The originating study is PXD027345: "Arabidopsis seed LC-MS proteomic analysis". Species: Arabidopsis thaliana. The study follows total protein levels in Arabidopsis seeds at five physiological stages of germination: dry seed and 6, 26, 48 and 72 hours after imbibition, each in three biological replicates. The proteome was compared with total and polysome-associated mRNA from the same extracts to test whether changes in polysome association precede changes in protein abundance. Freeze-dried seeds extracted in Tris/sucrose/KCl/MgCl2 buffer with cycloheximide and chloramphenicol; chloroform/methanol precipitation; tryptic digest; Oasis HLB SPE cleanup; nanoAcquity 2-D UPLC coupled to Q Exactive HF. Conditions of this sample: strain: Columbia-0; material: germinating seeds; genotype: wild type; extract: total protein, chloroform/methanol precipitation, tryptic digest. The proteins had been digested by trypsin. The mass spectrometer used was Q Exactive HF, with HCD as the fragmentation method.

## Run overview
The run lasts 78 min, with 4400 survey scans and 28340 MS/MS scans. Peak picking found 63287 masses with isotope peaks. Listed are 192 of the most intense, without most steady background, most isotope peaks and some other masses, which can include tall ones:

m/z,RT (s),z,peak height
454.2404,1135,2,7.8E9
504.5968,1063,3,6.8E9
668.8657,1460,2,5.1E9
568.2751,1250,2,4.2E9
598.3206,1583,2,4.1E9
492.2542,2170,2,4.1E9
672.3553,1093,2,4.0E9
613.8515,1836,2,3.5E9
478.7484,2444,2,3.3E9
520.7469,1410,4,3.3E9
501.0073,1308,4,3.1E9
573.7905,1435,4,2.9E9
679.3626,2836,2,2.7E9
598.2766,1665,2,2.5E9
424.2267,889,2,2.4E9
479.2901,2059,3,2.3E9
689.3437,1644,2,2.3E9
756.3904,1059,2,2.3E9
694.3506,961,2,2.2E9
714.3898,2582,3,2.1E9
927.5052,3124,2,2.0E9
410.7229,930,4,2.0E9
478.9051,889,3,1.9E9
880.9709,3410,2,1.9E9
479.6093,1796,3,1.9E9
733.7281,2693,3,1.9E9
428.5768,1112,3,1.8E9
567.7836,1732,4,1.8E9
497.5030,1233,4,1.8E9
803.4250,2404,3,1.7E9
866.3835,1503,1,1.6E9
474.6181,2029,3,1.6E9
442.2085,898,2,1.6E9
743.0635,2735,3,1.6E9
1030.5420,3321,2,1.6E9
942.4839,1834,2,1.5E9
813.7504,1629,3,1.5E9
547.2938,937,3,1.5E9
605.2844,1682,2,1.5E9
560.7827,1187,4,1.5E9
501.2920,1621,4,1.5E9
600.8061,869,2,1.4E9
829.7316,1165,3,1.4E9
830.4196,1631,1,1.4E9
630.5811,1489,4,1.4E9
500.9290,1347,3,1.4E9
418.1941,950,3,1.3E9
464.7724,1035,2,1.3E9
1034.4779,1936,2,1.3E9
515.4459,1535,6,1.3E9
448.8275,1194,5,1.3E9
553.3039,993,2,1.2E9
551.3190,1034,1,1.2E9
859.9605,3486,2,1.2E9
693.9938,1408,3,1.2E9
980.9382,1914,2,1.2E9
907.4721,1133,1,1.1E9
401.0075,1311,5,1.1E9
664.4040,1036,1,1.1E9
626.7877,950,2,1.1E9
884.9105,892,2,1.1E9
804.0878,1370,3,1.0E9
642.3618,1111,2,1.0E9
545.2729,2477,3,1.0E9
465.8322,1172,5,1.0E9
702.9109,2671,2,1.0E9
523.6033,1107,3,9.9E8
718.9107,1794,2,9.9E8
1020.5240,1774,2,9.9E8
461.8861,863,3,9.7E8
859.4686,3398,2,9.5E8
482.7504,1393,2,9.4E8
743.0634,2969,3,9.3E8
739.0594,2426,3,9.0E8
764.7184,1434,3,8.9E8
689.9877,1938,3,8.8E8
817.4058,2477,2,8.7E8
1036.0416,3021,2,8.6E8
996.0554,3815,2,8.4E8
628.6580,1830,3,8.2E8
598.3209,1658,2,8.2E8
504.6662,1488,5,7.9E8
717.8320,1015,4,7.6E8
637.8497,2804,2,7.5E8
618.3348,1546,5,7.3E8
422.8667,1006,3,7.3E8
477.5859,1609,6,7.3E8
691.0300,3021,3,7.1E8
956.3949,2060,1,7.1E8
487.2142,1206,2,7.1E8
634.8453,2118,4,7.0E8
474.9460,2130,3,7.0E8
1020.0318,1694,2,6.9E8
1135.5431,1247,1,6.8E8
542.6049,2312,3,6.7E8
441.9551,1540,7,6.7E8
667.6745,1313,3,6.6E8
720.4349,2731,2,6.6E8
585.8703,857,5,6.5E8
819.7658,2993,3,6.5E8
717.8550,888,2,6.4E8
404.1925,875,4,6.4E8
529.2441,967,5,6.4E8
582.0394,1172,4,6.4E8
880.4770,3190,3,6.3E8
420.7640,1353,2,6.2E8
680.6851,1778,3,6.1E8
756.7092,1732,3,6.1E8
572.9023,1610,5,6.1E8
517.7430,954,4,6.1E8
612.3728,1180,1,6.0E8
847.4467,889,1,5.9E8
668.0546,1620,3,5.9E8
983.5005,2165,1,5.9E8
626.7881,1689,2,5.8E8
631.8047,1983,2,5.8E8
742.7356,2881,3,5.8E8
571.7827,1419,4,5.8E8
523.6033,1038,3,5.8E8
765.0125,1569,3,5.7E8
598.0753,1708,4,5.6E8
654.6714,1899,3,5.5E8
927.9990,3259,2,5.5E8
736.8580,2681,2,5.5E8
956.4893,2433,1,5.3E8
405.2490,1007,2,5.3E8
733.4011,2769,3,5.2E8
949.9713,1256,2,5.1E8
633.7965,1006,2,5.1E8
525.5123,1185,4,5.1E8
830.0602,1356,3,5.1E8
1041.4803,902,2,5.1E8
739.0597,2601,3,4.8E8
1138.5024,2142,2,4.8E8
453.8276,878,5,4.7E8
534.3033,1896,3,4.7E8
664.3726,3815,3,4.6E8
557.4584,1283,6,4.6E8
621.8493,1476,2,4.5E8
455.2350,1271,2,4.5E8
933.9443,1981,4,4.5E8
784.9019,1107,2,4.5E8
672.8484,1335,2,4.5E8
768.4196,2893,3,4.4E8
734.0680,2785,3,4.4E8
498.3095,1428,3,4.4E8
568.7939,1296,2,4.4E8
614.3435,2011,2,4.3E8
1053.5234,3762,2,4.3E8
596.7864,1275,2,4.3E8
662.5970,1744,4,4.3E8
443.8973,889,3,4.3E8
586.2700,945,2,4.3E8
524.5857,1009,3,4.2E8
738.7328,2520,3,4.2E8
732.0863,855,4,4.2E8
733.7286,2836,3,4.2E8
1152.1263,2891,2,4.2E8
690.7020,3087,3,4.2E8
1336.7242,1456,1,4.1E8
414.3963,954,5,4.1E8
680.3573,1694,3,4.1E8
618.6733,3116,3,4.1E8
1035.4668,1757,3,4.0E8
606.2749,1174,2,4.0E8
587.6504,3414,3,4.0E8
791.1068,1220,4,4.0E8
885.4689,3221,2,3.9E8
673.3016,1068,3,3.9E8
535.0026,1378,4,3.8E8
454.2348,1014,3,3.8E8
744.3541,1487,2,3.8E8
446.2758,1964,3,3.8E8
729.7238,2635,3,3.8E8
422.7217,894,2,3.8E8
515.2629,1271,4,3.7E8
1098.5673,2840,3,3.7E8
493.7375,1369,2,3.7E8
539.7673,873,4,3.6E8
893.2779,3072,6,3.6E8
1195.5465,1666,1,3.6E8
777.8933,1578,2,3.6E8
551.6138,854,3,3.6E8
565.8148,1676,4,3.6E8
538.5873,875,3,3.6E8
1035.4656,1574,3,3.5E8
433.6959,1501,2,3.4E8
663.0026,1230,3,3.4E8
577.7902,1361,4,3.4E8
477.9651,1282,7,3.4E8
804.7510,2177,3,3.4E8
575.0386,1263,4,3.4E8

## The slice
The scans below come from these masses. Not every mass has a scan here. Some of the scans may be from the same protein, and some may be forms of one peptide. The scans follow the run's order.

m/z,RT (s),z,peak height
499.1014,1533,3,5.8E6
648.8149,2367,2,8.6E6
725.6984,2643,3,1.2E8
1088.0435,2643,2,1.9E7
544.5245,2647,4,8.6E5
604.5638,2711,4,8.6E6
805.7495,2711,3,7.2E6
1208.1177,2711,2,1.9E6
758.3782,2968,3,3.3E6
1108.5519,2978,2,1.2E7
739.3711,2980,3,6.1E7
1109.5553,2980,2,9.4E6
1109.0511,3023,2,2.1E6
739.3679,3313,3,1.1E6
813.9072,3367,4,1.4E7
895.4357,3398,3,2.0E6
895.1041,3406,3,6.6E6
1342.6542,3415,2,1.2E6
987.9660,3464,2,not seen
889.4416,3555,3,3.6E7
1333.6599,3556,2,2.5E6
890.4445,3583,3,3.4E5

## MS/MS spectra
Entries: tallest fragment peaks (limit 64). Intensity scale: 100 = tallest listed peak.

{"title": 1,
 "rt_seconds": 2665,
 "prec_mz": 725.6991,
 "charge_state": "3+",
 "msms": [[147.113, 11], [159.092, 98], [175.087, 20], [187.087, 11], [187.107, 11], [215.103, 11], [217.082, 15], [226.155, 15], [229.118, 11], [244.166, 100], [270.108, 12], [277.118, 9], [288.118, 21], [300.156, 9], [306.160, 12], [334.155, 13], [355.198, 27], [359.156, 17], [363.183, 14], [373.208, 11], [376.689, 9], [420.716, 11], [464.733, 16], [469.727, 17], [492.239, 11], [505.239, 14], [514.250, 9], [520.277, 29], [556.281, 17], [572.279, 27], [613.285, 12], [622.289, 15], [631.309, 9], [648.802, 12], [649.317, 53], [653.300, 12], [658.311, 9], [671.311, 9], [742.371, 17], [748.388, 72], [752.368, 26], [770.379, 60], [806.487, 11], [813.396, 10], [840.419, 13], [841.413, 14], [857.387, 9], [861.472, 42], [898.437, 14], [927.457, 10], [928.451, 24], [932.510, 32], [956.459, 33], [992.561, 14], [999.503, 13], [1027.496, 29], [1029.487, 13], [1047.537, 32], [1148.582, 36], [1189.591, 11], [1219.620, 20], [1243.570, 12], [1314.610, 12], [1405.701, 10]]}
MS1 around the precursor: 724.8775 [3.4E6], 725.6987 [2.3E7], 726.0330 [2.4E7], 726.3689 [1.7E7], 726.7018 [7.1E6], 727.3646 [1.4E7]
Peptide call: VDSRNPTWATDALVEFEPK
Est. probability: 0.99
Other possibilities: none
Peak labels: {"244.166": "y2", "159.092": "immonium W", "748.388": "y6", "770.379": "b7", "649.317": "y5", "861.472": "y7", "1148.582": "y10", "956.459": "b8", "1047.537": "y9", "932.510": "y8", "520.277": "y4", "1027.496": "b9", "355.198": "y3-H2O", "572.279": "b5", "752.368": "b7-H2O", "288.118": "int. ATD", "1219.620": "y11", "359.156": "int. ATDA", "469.727": "b8-H2O²⁺", "622.289": "b11²⁺", "226.155": "y2-H2O", "217.082": "int. TD", "999.503": "a9", "613.285": "b11-H2O²⁺", "648.802": "b12-H2O²⁺", "270.108": "int. ATD-H2O", "1314.610": "b12", "1243.570": "b11", "147.113": "y1", "187.107": "y3²⁺", "215.103": "b2", "373.208": "y3", "229.118": "int. VE", "1405.701": "y12", "631.309": "y5-H2O", "514.250": "b9²⁺", "300.156": "int. DAL", "277.118": "int. EF", "376.689": "b7-H2O²⁺"}

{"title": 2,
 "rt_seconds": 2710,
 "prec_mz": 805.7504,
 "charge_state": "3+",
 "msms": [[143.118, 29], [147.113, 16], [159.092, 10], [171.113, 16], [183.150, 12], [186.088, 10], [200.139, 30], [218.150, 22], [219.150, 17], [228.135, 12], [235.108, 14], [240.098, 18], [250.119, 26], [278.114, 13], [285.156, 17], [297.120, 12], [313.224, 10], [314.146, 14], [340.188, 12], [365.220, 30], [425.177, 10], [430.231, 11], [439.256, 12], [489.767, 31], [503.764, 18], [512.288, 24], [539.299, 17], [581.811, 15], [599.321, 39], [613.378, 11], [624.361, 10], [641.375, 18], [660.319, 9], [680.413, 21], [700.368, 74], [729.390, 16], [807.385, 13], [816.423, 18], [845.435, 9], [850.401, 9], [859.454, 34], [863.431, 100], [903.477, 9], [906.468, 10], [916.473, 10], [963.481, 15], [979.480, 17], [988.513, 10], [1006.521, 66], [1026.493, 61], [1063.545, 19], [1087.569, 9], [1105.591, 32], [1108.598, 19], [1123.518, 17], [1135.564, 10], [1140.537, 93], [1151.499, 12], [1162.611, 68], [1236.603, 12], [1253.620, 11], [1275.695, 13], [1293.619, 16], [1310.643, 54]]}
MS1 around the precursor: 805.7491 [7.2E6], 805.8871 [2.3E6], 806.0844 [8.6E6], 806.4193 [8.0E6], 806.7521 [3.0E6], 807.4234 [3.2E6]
Peptide call: AKLKDSTDFVGINYYTSFFAK
Est. probability: 0.99
Other possibilities: none
Peak labels: {"863.431": "y7", "1140.537": "y9", "700.368": "y6", "1162.611": "b11", "1006.521": "b9", "1026.493": "y8", "1310.643": "y11", "599.321": "y5", "859.454": "b8", "1105.591": "b10", "200.139": "b2", "365.220": "y3", "143.118": "int. GI-CO", "250.119": "int. NY-CO", "512.288": "y4", "218.150": "y2", "503.764": "b9²⁺", "1123.518": "y9-NH3", "285.156": "int. GIN", "147.113": "y1", "1293.619": "y11-NH3", "171.113": "int. GI", "581.811": "b11²⁺", "235.108": "int. SF", "1275.695": "b12", "278.114": "int. NY", "1236.603": "y10-NH3", "228.135": "int. IN", "430.231": "b8²⁺", "1253.620": "y10", "313.224": "b3", "988.513": "b9-H2O"}

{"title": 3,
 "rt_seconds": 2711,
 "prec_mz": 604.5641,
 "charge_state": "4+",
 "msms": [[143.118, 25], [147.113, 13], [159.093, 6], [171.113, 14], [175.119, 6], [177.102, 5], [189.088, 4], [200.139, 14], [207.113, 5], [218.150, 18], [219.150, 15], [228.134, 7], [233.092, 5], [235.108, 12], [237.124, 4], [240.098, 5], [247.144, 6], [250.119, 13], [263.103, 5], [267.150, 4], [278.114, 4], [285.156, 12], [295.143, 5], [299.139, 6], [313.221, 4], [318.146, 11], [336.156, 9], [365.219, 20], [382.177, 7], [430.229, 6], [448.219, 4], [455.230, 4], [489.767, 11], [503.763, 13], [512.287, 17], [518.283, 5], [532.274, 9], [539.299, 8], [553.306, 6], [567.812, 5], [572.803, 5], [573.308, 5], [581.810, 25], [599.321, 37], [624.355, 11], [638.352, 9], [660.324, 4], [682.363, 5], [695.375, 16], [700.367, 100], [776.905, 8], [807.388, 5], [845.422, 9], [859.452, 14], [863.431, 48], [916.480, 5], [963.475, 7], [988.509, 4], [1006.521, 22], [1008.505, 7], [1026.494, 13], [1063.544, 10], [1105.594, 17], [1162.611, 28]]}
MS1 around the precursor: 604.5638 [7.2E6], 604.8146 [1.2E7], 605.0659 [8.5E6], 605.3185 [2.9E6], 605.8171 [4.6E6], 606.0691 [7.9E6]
Same neutral mass as scan 2, in a different charge state and at about the same time. Shared peaks include scan 2's y1, y2, y3, y4, y5, y6, y7 and y8.
Peptide call: AKLKDSTDFVGINYYTSFFAK
Est. probability: 0.99
Other possibilities: none
Peak labels: {"700.367": "y6", "863.431": "y7", "599.321": "y5", "1162.611": "b11", "581.810": "b11²⁺", "143.118": "int. GI-CO", "1006.521": "b9", "365.219": "y3", "218.150": "y2", "1105.594": "b10", "512.287": "y4", "695.375": "b13²⁺", "219.150": "int. FV-CO", "859.452": "b8", "171.113": "int. GI", "200.139": "b2", "147.113": "y1", "503.763": "b9²⁺", "1026.494": "y8", "250.119": "int. NY-CO", "235.108": "int. SF", "285.156": "int. GIN", "318.146": "int. TSF-H2O", "638.352": "b12²⁺", "336.156": "int. TSF", "845.422": "y7-H2O", "776.905": "b14²⁺", "382.177": "int. SFF", "228.134": "int. IN", "430.229": "b8²⁺", "247.144": "int. FV", "573.308": "b11-H2O²⁺+i", "682.363": "y6-H2O", "295.143": "int. FF", "263.103": "int. DF", "207.113": "int. SF-CO", "572.803": "b11-H2O²⁺", "189.088": "int. ST", "448.219": "int. GINY", "313.221": "b3", "988.509": "b9-H2O", "267.150": "int. FF-CO", "278.114": "int. NY"}

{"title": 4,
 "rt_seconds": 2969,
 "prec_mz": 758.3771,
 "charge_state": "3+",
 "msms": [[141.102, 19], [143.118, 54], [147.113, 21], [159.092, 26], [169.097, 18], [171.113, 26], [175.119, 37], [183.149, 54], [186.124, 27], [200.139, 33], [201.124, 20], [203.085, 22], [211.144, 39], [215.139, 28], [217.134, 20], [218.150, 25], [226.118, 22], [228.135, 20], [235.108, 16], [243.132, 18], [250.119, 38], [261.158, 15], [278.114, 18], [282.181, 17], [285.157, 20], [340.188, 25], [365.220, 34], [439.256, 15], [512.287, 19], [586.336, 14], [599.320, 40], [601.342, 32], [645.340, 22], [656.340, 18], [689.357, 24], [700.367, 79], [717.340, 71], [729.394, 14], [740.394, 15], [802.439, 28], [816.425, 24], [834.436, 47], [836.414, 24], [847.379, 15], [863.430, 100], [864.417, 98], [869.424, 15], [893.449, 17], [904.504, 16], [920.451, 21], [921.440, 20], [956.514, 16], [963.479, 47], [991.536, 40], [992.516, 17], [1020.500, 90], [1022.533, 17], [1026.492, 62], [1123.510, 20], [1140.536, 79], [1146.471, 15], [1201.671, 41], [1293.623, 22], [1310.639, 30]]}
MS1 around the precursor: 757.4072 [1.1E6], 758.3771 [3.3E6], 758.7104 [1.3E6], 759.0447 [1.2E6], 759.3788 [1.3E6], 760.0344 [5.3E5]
Against scan 3, the neutral mass is about 142.12 Da lighter. Recurring here: scan 3's y1, y2, y3, y4, y5, y6, y7 and y8. Moved by the same mass: scan 3's b8 to 717.340 (b6 here), b9 to 864.417 (b7 here), b10 to 963.479 (b8 here), b11 to 1020.500 (b9 here).
Peptide call: (+57.02)-LKDSTDFVGINYYTSFFAK
Est. probability: 0.65
Other possibilities: LK(+57.02)DSTDFVGINYYTSFFAK [0.15]
Peak labels under the best match: {"863.430": "y7", "864.417": "b7", "1020.500": "b9", "700.367": "y6", "1140.536": "y9", "717.340": "b6", "1026.492": "y8", "143.118": "a1", "963.479": "b8", "599.320": "y5", "250.119": "int. NY-CO", "365.220": "y3", "200.139": "y2-H2O", "1310.639": "y11", "171.113": "b1", "218.150": "y2", "836.414": "y14²⁺", "1293.623": "y11-NH3", "147.113": "y1", "921.440": "y16-H2O²⁺", "285.157": "int. GIN", "228.135": "int. IN", "201.124": "y2-NH3", "1123.510": "y9-NH3", "512.287": "y4", "141.102": "b2-H2O²⁺", "278.114": "int. NY", "282.181": "b2-NH3", "235.108": "int. SF", "847.379": "b7-NH3"}

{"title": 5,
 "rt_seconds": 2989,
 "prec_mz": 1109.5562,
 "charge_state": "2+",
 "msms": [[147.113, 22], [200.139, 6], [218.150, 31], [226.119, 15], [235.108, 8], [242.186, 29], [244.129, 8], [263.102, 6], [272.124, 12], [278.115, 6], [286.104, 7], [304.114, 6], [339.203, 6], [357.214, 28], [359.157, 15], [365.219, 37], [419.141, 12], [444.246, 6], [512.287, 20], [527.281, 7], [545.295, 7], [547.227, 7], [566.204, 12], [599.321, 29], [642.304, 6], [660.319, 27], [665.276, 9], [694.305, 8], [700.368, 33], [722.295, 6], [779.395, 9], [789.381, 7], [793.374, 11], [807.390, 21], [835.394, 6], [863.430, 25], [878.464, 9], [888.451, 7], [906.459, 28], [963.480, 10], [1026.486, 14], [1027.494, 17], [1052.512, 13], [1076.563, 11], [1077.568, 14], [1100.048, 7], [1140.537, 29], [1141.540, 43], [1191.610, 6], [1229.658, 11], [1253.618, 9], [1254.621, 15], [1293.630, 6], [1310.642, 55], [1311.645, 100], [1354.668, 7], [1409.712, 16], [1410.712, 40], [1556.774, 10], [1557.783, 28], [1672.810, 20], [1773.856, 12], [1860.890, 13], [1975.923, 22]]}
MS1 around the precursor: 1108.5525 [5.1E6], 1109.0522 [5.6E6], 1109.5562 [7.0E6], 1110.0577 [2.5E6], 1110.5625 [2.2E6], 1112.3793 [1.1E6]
Peptide call: LKDSTDFVGINYYTSFFAK with an M+2 precursor
Est. probability: 0.95
Other possibilities: none
Peak labels: {"1311.645": "y11+i", "1310.642": "y11", "1141.540": "y9+i", "1410.712": "y12+i", "365.219": "y3", "700.368": "y6", "218.150": "y2", "599.321": "y5", "242.186": "b2", "1140.537": "y9", "357.214": "b3", "906.459": "b8", "1557.783": "y13+i", "660.319": "b6", "863.430": "y7", "147.113": "y1", "807.390": "b7", "512.287": "y4", "1027.494": "y8+i", "1409.712": "y12", "1254.621": "y10+i", "1026.486": "y8", "1077.568": "b10+i", "419.141": "int. DSTD", "1076.563": "b10", "1556.774": "y13", "963.480": "b9", "878.464": "a8", "779.395": "a7", "1253.618": "y10", "244.129": "int. KD", "235.108": "int. SF", "789.381": "b7-H2O", "545.295": "b5", "286.104": "int. DST-H2O", "888.451": "b8-H2O", "527.281": "b5-H2O", "339.203": "b3-H2O", "304.114": "int. DST", "278.115": "int. NY", "263.102": "int. DF", "642.304": "b6-H2O", "200.139": "y2-H2O", "444.246": "b4"}

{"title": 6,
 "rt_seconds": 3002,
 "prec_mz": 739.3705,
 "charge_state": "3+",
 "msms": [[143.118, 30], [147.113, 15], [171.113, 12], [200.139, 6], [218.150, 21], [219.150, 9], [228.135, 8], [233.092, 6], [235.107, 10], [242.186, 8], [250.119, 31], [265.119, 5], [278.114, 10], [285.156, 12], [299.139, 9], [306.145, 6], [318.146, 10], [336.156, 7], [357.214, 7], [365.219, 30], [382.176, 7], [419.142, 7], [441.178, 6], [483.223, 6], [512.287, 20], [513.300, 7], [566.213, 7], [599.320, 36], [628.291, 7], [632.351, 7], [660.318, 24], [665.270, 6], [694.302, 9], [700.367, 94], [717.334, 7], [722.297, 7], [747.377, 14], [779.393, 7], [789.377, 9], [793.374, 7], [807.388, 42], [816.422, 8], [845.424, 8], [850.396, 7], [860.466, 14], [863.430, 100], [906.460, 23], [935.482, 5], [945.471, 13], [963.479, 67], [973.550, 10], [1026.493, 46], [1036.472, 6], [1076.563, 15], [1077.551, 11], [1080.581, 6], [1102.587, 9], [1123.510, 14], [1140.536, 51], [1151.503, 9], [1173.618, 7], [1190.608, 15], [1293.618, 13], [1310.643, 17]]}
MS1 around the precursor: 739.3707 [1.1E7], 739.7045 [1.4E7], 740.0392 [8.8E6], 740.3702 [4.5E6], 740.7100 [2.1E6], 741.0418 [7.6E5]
Relative to scan 3, the neutral mass is about 199.14 Da lighter. The peaks in common include that scan's y1, y2, y3, y4, y5, y6, y7 and y8. Moved by the same mass: scan 3's b8 to 660.318 (b6 here), b9 to 807.388 (b7 here), b10 to 906.460 (b8 here), b11 to 963.479 (b9 here).
Peptide call: LKDSTDFVGINYYTSFFAK
Est. probability: 0.99
Other possibilities: none
Peak labels: {"863.430": "y7", "700.367": "y6", "963.479": "b9", "1140.536": "y9", "1026.493": "y8", "807.388": "b7", "599.320": "y5", "250.119": "int. NY-CO", "143.118": "int. GI-CO", "365.219": "y3", "660.318": "b6", "906.460": "b8", "218.150": "y2", "512.287": "y4", "1310.643": "y11", "1076.563": "b10", "147.113": "y1", "1190.608": "b11", "1123.510": "y9-NH3", "945.471": "b9-H2O", "1293.618": "y11-NH3", "285.156": "int. GIN", "171.113": "int. GI", "278.114": "int. NY", "318.146": "int. TSF-H2O", "235.107": "int. SF", "789.377": "b7-H2O", "228.135": "int. IN", "242.186": "b2", "845.424": "y7-H2O", "419.142": "int. DSTD", "382.176": "int. SFF", "357.214": "b3", "779.393": "a7", "336.156": "int. TSF", "441.178": "int. NYY", "483.223": "int. TSFF", "200.139": "y2-H2O", "935.482": "a9", "265.119": "int. YT"}

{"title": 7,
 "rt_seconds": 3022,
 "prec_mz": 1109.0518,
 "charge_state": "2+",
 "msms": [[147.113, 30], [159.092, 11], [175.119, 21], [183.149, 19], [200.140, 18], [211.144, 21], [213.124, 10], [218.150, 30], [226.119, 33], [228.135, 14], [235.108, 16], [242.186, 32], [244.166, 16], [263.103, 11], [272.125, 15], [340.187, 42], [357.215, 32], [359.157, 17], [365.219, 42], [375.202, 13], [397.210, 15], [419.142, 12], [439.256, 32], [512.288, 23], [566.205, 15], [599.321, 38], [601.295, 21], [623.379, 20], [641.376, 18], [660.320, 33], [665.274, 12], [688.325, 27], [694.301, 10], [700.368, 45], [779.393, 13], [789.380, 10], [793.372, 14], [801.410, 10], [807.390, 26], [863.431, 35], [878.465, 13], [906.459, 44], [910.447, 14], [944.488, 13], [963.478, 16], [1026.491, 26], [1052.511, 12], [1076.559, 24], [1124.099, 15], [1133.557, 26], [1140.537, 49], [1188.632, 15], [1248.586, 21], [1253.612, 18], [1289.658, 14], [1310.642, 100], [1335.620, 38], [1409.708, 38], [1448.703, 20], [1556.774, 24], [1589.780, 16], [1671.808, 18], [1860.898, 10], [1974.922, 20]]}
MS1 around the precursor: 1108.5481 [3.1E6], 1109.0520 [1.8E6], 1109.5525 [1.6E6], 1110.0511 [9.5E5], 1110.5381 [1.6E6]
Peptide call: LKDSTDFVGINYYTSFFAK with an M+1 precursor
Est. probability: 0.99
Other possibilities: none
Peak labels: {"1310.642": "y11", "1140.537": "y9", "700.368": "y6", "906.459": "b8", "340.187": "b3-NH3", "365.219": "y3", "599.321": "y5", "1409.708": "y12", "863.431": "y7", "660.320": "b6", "357.215": "b3", "242.186": "b2", "147.113": "y1", "218.150": "y2", "807.390": "b7", "1026.491": "y8", "1556.774": "y13", "1076.559": "b10", "512.288": "y4", "1974.922": "y17", "1671.808": "y14", "200.140": "y2-H2O", "1253.612": "y10", "963.478": "b9", "235.108": "int. SF", "228.135": "int. IN", "878.465": "a8", "779.393": "a7", "419.142": "int. DSTD", "263.103": "int. DF", "789.380": "b7-H2O"}

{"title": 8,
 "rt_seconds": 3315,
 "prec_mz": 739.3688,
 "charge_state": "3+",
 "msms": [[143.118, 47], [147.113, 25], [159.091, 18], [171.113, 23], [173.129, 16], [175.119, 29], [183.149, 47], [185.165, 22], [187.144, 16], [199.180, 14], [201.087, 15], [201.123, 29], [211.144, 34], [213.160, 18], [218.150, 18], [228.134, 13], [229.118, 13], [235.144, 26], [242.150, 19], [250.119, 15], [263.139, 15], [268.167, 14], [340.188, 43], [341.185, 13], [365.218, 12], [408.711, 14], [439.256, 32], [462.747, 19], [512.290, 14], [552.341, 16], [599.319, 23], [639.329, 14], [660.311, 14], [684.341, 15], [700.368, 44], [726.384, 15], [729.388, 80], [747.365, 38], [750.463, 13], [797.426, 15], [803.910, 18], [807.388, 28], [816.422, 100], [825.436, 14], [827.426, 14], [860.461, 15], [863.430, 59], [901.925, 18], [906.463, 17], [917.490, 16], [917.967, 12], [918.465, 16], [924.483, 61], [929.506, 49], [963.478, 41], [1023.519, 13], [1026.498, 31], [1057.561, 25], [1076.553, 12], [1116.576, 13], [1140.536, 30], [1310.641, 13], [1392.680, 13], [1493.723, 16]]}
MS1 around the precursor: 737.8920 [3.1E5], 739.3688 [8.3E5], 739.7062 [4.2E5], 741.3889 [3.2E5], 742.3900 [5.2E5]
The same precursor as scan 6, but 5 min later. The peaks in common include that scan's y3, y4, y5, y6, y7, y8, y9 and y11.
Peptide call: LKDSTDFVGINYYTSFFAK
Est. probability: 0.99
Other possibilities: none
Peak labels: {"863.430": "y7", "700.368": "y6", "340.188": "b3-NH3", "963.478": "b9", "1026.498": "y8", "1140.536": "y9", "201.123": "y2-NH3", "807.388": "b7", "147.113": "y1", "599.319": "y5", "218.150": "y2", "906.463": "b8", "512.290": "y4", "1310.641": "y11", "1392.680": "y12-NH3", "365.218": "y3", "1076.553": "b10"}

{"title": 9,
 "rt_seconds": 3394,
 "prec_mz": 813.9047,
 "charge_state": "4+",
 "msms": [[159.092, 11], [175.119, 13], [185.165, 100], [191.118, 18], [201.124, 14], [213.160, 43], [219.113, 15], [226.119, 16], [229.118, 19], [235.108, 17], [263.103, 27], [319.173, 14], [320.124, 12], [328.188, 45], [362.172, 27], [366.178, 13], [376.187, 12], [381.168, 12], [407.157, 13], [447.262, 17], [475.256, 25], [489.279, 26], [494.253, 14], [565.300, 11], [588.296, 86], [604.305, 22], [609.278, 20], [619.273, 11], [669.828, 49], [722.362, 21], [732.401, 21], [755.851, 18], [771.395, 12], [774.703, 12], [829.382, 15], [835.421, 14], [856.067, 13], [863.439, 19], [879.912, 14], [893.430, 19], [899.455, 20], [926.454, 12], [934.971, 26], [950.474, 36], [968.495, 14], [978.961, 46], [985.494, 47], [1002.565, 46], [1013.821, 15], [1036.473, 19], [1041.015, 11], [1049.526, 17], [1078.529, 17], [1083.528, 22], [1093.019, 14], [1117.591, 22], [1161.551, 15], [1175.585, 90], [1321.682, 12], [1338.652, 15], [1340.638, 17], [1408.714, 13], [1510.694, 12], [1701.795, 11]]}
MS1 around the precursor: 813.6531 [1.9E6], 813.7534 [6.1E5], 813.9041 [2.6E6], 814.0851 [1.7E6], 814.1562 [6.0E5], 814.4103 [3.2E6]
Peptide call: VLDFVIGWHLDPTTFGDYPQSMKDAVGSR with an M+1 precursor
Est. probability: 0.99
Other possibilities: none
Peak labels: {"185.165": "a2", "1175.585": "y11", "588.296": "y11²⁺", "669.828": "y12²⁺", "978.961": "y18²⁺", "328.188": "b3", "213.160": "b2", "950.474": "y9", "362.172": "int. DFV", "263.103": "int. DF", "489.279": "y5", "475.256": "b4", "604.305": "y6", "732.401": "y7", "229.118": "int. LD", "1036.473": "y19²⁺", "893.430": "y24³⁺", "863.439": "y8", "755.851": "y14²⁺", "235.108": "int. DF-CO", "1078.529": "y10", "447.262": "a4", "226.119": "int. PQ", "1013.821": "y27³⁺", "829.382": "y15²⁺", "1161.551": "y21²⁺", "1338.652": "y12", "494.253": "int. IGWH", "319.173": "y3", "1093.019": "y20²⁺", "879.912": "y16²⁺", "201.124": "int. LD-CO", "366.178": "int. HLD", "175.119": "y1", "1510.694": "y14", "376.187": "int. LDF", "381.168": "int. GWH", "774.703": "y21³⁺", "926.454": "y25³⁺", "320.124": "int. FGD", "619.273": "int. PTTFGD", "159.092": "immonium W"}

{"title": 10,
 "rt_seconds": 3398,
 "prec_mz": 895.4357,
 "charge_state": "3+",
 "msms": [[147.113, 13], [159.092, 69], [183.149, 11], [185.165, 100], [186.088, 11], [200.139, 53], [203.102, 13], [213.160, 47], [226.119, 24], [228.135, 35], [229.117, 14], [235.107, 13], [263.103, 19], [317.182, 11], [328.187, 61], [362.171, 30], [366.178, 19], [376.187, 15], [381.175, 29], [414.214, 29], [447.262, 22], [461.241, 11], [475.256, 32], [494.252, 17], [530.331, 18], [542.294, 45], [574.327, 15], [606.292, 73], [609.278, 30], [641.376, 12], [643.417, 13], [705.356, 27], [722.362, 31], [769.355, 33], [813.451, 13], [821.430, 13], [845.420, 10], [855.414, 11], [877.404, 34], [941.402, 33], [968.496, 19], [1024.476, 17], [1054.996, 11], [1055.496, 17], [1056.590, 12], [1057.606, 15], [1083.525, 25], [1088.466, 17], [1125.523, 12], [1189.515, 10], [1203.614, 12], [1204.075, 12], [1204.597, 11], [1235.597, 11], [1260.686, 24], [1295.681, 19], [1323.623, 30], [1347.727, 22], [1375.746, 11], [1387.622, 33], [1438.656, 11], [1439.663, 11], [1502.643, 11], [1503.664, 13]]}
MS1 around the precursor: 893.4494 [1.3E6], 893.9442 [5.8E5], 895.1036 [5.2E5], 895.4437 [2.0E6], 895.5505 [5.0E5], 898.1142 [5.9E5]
Peptide call: VLDFVIGWHLDPTTFGDYPQSM(+15.99)K with an M+2 precursor
Est. probability: 0.99
Other possibilities: none
Peak labels: {"185.165": "a2", "606.292": "y5", "159.092": "immonium W", "328.187": "b3", "213.160": "b2", "542.294": "y5-CH4SO", "877.404": "y8-CH4SO", "1387.622": "y12", "941.402": "y8", "769.355": "y6", "475.256": "b4", "362.171": "int. DFV", "1323.623": "y12-CH4SO", "381.175": "y3", "705.356": "y6-CH4SO", "226.119": "int. PQ", "447.262": "a4", "263.103": "int. DF", "1295.681": "b11", "366.178": "int. HLD", "1024.476": "y9-CH4SO", "1088.466": "y9", "1055.496": "y18²⁺+i", "494.252": "int. IGWH", "376.187": "int. LDF", "574.327": "b5", "229.117": "int. LD", "203.102": "int. TT", "235.107": "int. DF-CO", "147.113": "y1", "1125.523": "y10-CH4SO", "1502.643": "y13", "1054.996": "y18²⁺", "1439.663": "y13-CH4SO+i", "317.182": "y3-CH4SO", "1438.656": "y13-CH4SO", "1189.515": "y10"}

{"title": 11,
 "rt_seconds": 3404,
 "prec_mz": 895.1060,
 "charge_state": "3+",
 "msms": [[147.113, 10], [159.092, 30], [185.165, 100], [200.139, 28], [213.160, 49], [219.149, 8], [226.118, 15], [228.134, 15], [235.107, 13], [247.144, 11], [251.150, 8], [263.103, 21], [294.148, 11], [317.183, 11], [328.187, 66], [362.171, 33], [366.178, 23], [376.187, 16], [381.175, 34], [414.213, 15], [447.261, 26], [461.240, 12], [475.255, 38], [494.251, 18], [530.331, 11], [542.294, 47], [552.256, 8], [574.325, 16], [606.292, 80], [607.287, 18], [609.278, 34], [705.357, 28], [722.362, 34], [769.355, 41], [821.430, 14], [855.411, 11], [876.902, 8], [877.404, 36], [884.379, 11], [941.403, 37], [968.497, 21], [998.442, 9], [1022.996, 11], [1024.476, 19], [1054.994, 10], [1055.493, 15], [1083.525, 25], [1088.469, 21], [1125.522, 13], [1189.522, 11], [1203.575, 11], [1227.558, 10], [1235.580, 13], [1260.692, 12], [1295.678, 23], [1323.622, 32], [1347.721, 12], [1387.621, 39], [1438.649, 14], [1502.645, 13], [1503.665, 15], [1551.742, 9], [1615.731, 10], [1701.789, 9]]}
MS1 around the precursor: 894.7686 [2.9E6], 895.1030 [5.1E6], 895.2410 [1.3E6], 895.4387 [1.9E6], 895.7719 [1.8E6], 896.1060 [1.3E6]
Peptide call: VLDFVIGWHLDPTTFGDYPQSM(+15.99)K with an M+1 precursor
Est. probability: 0.99
Other possibilities: none
Peak labels: {"185.165": "a2", "606.292": "y5", "328.187": "b3", "213.160": "b2", "542.294": "y5-CH4SO", "769.355": "y6", "1387.621": "y12", "475.255": "b4", "941.403": "y8", "877.404": "y8-CH4SO", "362.171": "int. DFV", "1323.622": "y12-CH4SO", "159.092": "immonium W", "705.357": "y6-CH4SO", "447.261": "a4", "1295.678": "b11", "366.178": "int. HLD", "1088.469": "y9", "263.103": "int. DF", "1024.476": "y9-CH4SO", "494.251": "int. IGWH", "376.187": "int. LDF", "574.325": "b5", "226.118": "int. PQ", "1055.493": "y18²⁺+i", "1438.649": "y13-CH4SO", "1502.645": "y13", "235.107": "int. DF-CO", "1125.522": "y10-CH4SO", "1235.580": "y21²⁺", "1022.996": "y18-CH4SO²⁺", "294.148": "y2", "1189.522": "y10", "317.183": "y3-CH4SO", "1203.575": "y21-CH4SO²⁺", "247.144": "int. FV", "884.379": "y7", "1054.994": "y18²⁺", "147.113": "y1", "1615.731": "y14", "998.442": "y17²⁺", "1551.742": "y14-CH4SO", "251.150": "int. HL", "876.902": "y15²⁺", "219.149": "int. FV-CO", "552.256": "int. WHLD"}

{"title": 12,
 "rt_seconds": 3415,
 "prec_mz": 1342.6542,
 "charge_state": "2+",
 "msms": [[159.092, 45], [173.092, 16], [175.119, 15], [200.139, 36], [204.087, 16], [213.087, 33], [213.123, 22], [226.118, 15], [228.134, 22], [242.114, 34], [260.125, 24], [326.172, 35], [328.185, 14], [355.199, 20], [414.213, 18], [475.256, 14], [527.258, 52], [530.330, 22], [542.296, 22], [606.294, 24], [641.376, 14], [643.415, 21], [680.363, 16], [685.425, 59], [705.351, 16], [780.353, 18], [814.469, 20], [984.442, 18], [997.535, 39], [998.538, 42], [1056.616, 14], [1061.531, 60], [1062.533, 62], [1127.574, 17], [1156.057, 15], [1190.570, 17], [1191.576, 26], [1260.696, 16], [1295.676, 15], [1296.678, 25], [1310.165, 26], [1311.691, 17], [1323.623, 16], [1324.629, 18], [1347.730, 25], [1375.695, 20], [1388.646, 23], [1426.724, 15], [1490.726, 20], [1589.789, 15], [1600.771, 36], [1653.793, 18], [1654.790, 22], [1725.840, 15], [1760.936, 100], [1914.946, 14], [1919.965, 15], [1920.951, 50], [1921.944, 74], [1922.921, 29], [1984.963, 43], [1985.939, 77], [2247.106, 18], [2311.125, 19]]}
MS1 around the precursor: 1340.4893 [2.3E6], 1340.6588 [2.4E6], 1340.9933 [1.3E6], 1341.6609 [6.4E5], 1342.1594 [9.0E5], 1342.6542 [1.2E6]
Peptide call: VLDFVIGWHLDPTTFGDYPQSM(+15.99)K with an M+2 precursor
Est. probability: 0.30
Other possibilities: none
Peak labels: {"159.092": "immonium W", "1296.678": "b11+i", "606.294": "y5", "542.296": "y5-CH4SO", "1324.629": "y12-CH4SO+i", "1323.623": "y12-CH4SO", "1295.676": "b11", "328.185": "b3", "475.256": "b4"}

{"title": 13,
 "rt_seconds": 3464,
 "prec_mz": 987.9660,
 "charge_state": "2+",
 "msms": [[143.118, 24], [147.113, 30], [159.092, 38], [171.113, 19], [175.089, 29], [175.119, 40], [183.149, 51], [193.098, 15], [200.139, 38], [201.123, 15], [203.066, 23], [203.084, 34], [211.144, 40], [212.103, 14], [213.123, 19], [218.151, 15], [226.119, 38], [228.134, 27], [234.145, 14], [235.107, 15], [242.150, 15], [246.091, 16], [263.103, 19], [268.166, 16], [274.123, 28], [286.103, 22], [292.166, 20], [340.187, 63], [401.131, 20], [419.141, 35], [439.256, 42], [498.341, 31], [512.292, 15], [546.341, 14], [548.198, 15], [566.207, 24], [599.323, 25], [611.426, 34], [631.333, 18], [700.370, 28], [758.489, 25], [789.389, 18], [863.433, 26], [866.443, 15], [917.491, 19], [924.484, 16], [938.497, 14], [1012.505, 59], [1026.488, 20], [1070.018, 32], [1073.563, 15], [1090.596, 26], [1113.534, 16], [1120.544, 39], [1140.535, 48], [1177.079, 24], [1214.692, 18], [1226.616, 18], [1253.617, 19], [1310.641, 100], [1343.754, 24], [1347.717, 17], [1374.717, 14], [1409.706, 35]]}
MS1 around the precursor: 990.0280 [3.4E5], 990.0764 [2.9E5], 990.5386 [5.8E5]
Relative to scan 8, this peptide measures about 241.17 Da lighter. Shared peaks include scan 8's y2, y4, y5, y6, y7, y8, y9 and y11.
Peptide call: DSTDFVGINYYTSFFAK
Est. probability: 0.99
Other possibilities: none
Peak labels: {"1310.641": "y11", "1140.535": "y9", "200.139": "y2-H2O", "1409.706": "y12", "419.141": "b4", "147.113": "y1", "700.370": "y6", "863.433": "y7", "599.323": "y5", "566.207": "b5", "203.066": "b2", "286.103": "b3-H2O", "1026.488": "y8", "401.131": "b4-H2O", "1253.617": "y10", "512.292": "y4", "201.123": "y2-NH3", "548.198": "b5-H2O", "218.151": "y2"}

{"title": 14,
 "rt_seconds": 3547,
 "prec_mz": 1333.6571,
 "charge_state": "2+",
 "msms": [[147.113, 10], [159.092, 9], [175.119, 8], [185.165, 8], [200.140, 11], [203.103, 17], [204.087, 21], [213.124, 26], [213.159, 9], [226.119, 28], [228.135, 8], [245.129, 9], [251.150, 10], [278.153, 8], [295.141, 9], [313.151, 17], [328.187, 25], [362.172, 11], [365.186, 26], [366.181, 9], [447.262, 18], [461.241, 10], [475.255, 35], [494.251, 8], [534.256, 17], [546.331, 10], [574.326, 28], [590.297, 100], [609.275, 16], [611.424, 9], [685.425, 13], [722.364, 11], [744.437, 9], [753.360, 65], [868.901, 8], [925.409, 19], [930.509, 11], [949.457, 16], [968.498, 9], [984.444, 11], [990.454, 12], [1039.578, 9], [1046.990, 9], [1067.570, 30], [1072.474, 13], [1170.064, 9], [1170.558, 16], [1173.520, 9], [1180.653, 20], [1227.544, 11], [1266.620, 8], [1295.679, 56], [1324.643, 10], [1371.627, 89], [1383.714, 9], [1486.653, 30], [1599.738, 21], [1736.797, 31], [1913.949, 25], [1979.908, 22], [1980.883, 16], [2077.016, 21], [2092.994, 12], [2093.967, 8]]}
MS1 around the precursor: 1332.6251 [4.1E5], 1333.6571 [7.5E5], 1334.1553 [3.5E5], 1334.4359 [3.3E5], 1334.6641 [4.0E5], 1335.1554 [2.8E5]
Peptide call: VLDFVIGWHLDPTTFGDYPQSMK
Est. probability: 0.99
Other possibilities: none
Peak labels: {"590.297": "y5", "1371.627": "y12", "753.360": "y6", "1295.679": "b11", "475.255": "b4", "1736.797": "y15", "1067.570": "b9", "1486.653": "y13", "226.119": "int. PQ", "574.326": "b5", "365.186": "y3", "1913.949": "b17", "328.187": "b3", "1979.908": "y17", "2077.016": "b18", "1599.738": "y14", "1180.653": "b10", "925.409": "y8", "447.262": "a4", "203.103": "int. TT", "313.151": "int. PQS", "1170.558": "y20²⁺+i", "1072.474": "y9", "2092.994": "y18", "990.454": "y17²⁺", "930.509": "b8", "362.172": "int. DFV", "147.113": "y1", "251.150": "int. HL", "546.331": "a5", "1324.643": "precursor-H2O²⁺", "295.141": "int. PQS-H2O", "159.092": "immonium W", "1173.520": "y10", "744.437": "b7", "366.181": "int. HLD", "1046.990": "y18²⁺", "1170.064": "y20²⁺", "213.159": "b2", "1039.578": "a9", "278.153": "y2", "494.251": "int. IGWH", "868.901": "y15²⁺", "185.165": "a2"}

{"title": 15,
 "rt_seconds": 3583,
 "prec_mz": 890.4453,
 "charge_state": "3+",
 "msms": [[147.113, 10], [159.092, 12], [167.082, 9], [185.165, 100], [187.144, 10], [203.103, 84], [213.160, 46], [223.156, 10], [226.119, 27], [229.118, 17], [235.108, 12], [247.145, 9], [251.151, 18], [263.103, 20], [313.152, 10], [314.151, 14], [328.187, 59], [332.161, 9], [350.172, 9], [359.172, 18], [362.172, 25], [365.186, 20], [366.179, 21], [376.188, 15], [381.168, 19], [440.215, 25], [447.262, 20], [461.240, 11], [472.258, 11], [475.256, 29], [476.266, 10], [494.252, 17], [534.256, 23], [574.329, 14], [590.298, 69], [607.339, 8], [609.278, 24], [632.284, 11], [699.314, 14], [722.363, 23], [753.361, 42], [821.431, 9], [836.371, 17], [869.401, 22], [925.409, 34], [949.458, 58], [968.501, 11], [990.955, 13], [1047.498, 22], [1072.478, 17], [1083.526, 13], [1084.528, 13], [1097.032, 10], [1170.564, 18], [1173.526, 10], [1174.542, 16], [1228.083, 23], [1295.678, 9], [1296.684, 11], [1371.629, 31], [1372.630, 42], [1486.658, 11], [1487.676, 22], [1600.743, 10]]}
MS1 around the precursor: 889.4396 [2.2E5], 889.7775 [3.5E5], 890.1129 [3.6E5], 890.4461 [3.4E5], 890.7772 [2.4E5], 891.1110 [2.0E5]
Peptide call: VLDFVIGWHLDPTTFGDYPQSMK with an M+3 precursor
Est. probability: 0.99
Other possibilities: none
Peak labels: {"185.165": "a2", "590.298": "y5", "328.187": "b3", "213.160": "b2", "1372.630": "y12+i", "753.361": "y6", "925.409": "y8", "1371.629": "y12", "475.256": "b4", "362.172": "int. DFV", "366.179": "int. HLD", "447.262": "a4", "365.186": "y3", "381.168": "int. GWH", "494.252": "int. IGWH", "1072.478": "y9", "376.188": "int. LDF", "574.329": "b5", "159.092": "immonium W", "1486.658": "y13", "1296.684": "b11+i", "147.113": "y1", "313.152": "int. PQS", "1173.526": "y10", "332.161": "int. TTF-H2O", "350.172": "int. TTF", "1295.678": "b11"}

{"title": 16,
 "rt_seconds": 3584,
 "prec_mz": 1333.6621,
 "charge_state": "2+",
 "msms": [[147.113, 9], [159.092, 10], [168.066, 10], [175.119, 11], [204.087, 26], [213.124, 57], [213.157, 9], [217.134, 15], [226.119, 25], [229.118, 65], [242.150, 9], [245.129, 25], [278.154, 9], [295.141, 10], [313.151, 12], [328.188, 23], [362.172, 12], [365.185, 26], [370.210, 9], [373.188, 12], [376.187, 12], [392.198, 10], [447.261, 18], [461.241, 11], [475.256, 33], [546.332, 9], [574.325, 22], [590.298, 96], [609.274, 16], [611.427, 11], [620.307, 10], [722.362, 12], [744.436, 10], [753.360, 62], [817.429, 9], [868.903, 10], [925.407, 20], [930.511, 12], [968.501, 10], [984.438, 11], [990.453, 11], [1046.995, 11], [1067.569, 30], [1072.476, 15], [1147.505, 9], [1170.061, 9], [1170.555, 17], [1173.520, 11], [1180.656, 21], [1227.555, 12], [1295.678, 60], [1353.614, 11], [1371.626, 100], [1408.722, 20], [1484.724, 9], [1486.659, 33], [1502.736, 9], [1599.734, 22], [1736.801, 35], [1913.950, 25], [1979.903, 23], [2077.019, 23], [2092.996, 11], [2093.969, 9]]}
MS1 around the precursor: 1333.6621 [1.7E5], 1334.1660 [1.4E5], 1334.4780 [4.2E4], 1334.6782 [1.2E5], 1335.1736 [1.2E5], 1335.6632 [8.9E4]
Same precursor as scan 14. Recurring here: scan 14's y14, y15, y15²⁺, y17, y17²⁺, y18, y18²⁺ and y20²⁺.
Peptide call: VLDFVIGWHLDPTTFGDYPQSMK
Est. probability: 0.99
Other possibilities: none
Peak labels: {"1371.626": "y12", "590.298": "y5", "229.118": "int. LD", "753.360": "y6", "1295.678": "b11", "1736.801": "y15", "1486.659": "y13", "475.256": "b4", "1067.569": "b9", "365.185": "y3", "226.119": "int. PQ", "1913.950": "b17", "1979.903": "y17", "2077.019": "b18", "328.188": "b3", "1599.734": "y14", "574.325": "b5", "1180.656": "b10", "925.407": "y8", "447.261": "a4", "1170.555": "y20²⁺+i", "1072.476": "y9", "313.151": "int. PQS", "362.172": "int. DFV", "376.187": "int. LDF", "930.511": "b8", "990.453": "y17²⁺", "1046.995": "y18²⁺", "1173.520": "y10", "2092.996": "y18", "1353.614": "y12-H2O", "159.092": "immonium W", "295.141": "int. PQS-H2O", "744.436": "b7", "868.903": "y15²⁺", "1170.061": "y20²⁺", "147.113": "y1", "213.157": "b2", "546.332": "a5", "278.154": "y2"}

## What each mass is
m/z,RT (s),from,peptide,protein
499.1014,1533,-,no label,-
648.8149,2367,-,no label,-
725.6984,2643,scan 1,VDSRNPTWATDALVEFEPK,BGLU19
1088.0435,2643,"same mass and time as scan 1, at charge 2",VDSRNPTWATDALVEFEPK,BGLU19
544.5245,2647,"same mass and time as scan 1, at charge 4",VDSRNPTWATDALVEFEPK,BGLU19
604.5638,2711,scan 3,AKLKDSTDFVGINYYTSFFAK,BGLU19
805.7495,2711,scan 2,AKLKDSTDFVGINYYTSFFAK,BGLU19
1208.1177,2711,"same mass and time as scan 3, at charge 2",AKLKDSTDFVGINYYTSFFAK,BGLU19
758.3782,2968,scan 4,(+57.02)-LKDSTDFVGINYYTSFFAK (site uncertain),BGLU19
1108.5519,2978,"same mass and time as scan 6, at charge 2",LKDSTDFVGINYYTSFFAK,BGLU19
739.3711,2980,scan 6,LKDSTDFVGINYYTSFFAK,BGLU19
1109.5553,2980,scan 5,LKDSTDFVGINYYTSFFAK with an M+2 precursor,BGLU19
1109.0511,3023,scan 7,LKDSTDFVGINYYTSFFAK with an M+1 precursor,BGLU19
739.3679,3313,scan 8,LKDSTDFVGINYYTSFFAK,BGLU19
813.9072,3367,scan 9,VLDFVIGWHLDPTTFGDYPQSMKDAVGSR with an M+1 precursor,BGLU19
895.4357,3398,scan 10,VLDFVIGWHLDPTTFGDYPQSM(+15.99)K with an M+2 precursor,BGLU19
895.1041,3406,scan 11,VLDFVIGWHLDPTTFGDYPQSM(+15.99)K with an M+1 precursor,BGLU19
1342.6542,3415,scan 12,VLDFVIGWHLDPTTFGDYPQSM(+15.99)K with an M+2 precursor (only a guess),"BGLU19, if the peptide is right"
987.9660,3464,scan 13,DSTDFVGINYYTSFFAK,BGLU19
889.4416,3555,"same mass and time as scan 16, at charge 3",VLDFVIGWHLDPTTFGDYPQSMK,BGLU19
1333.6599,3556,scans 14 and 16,VLDFVIGWHLDPTTFGDYPQSMK,BGLU19
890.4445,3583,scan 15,VLDFVIGWHLDPTTFGDYPQSMK with an M+3 precursor,BGLU19

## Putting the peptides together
- Scans 1, 2, 3, 4, 5, 6, 7, 8, 9, 10, 11, 13, 14, 15 and 16: 6 peptides of Beta-glucosidase 19 (BGLU19, Q9LIF9). These scans cover residues 293-321, 331-351 and 356-374 of its 527 residues. Scan 12 may belong here too.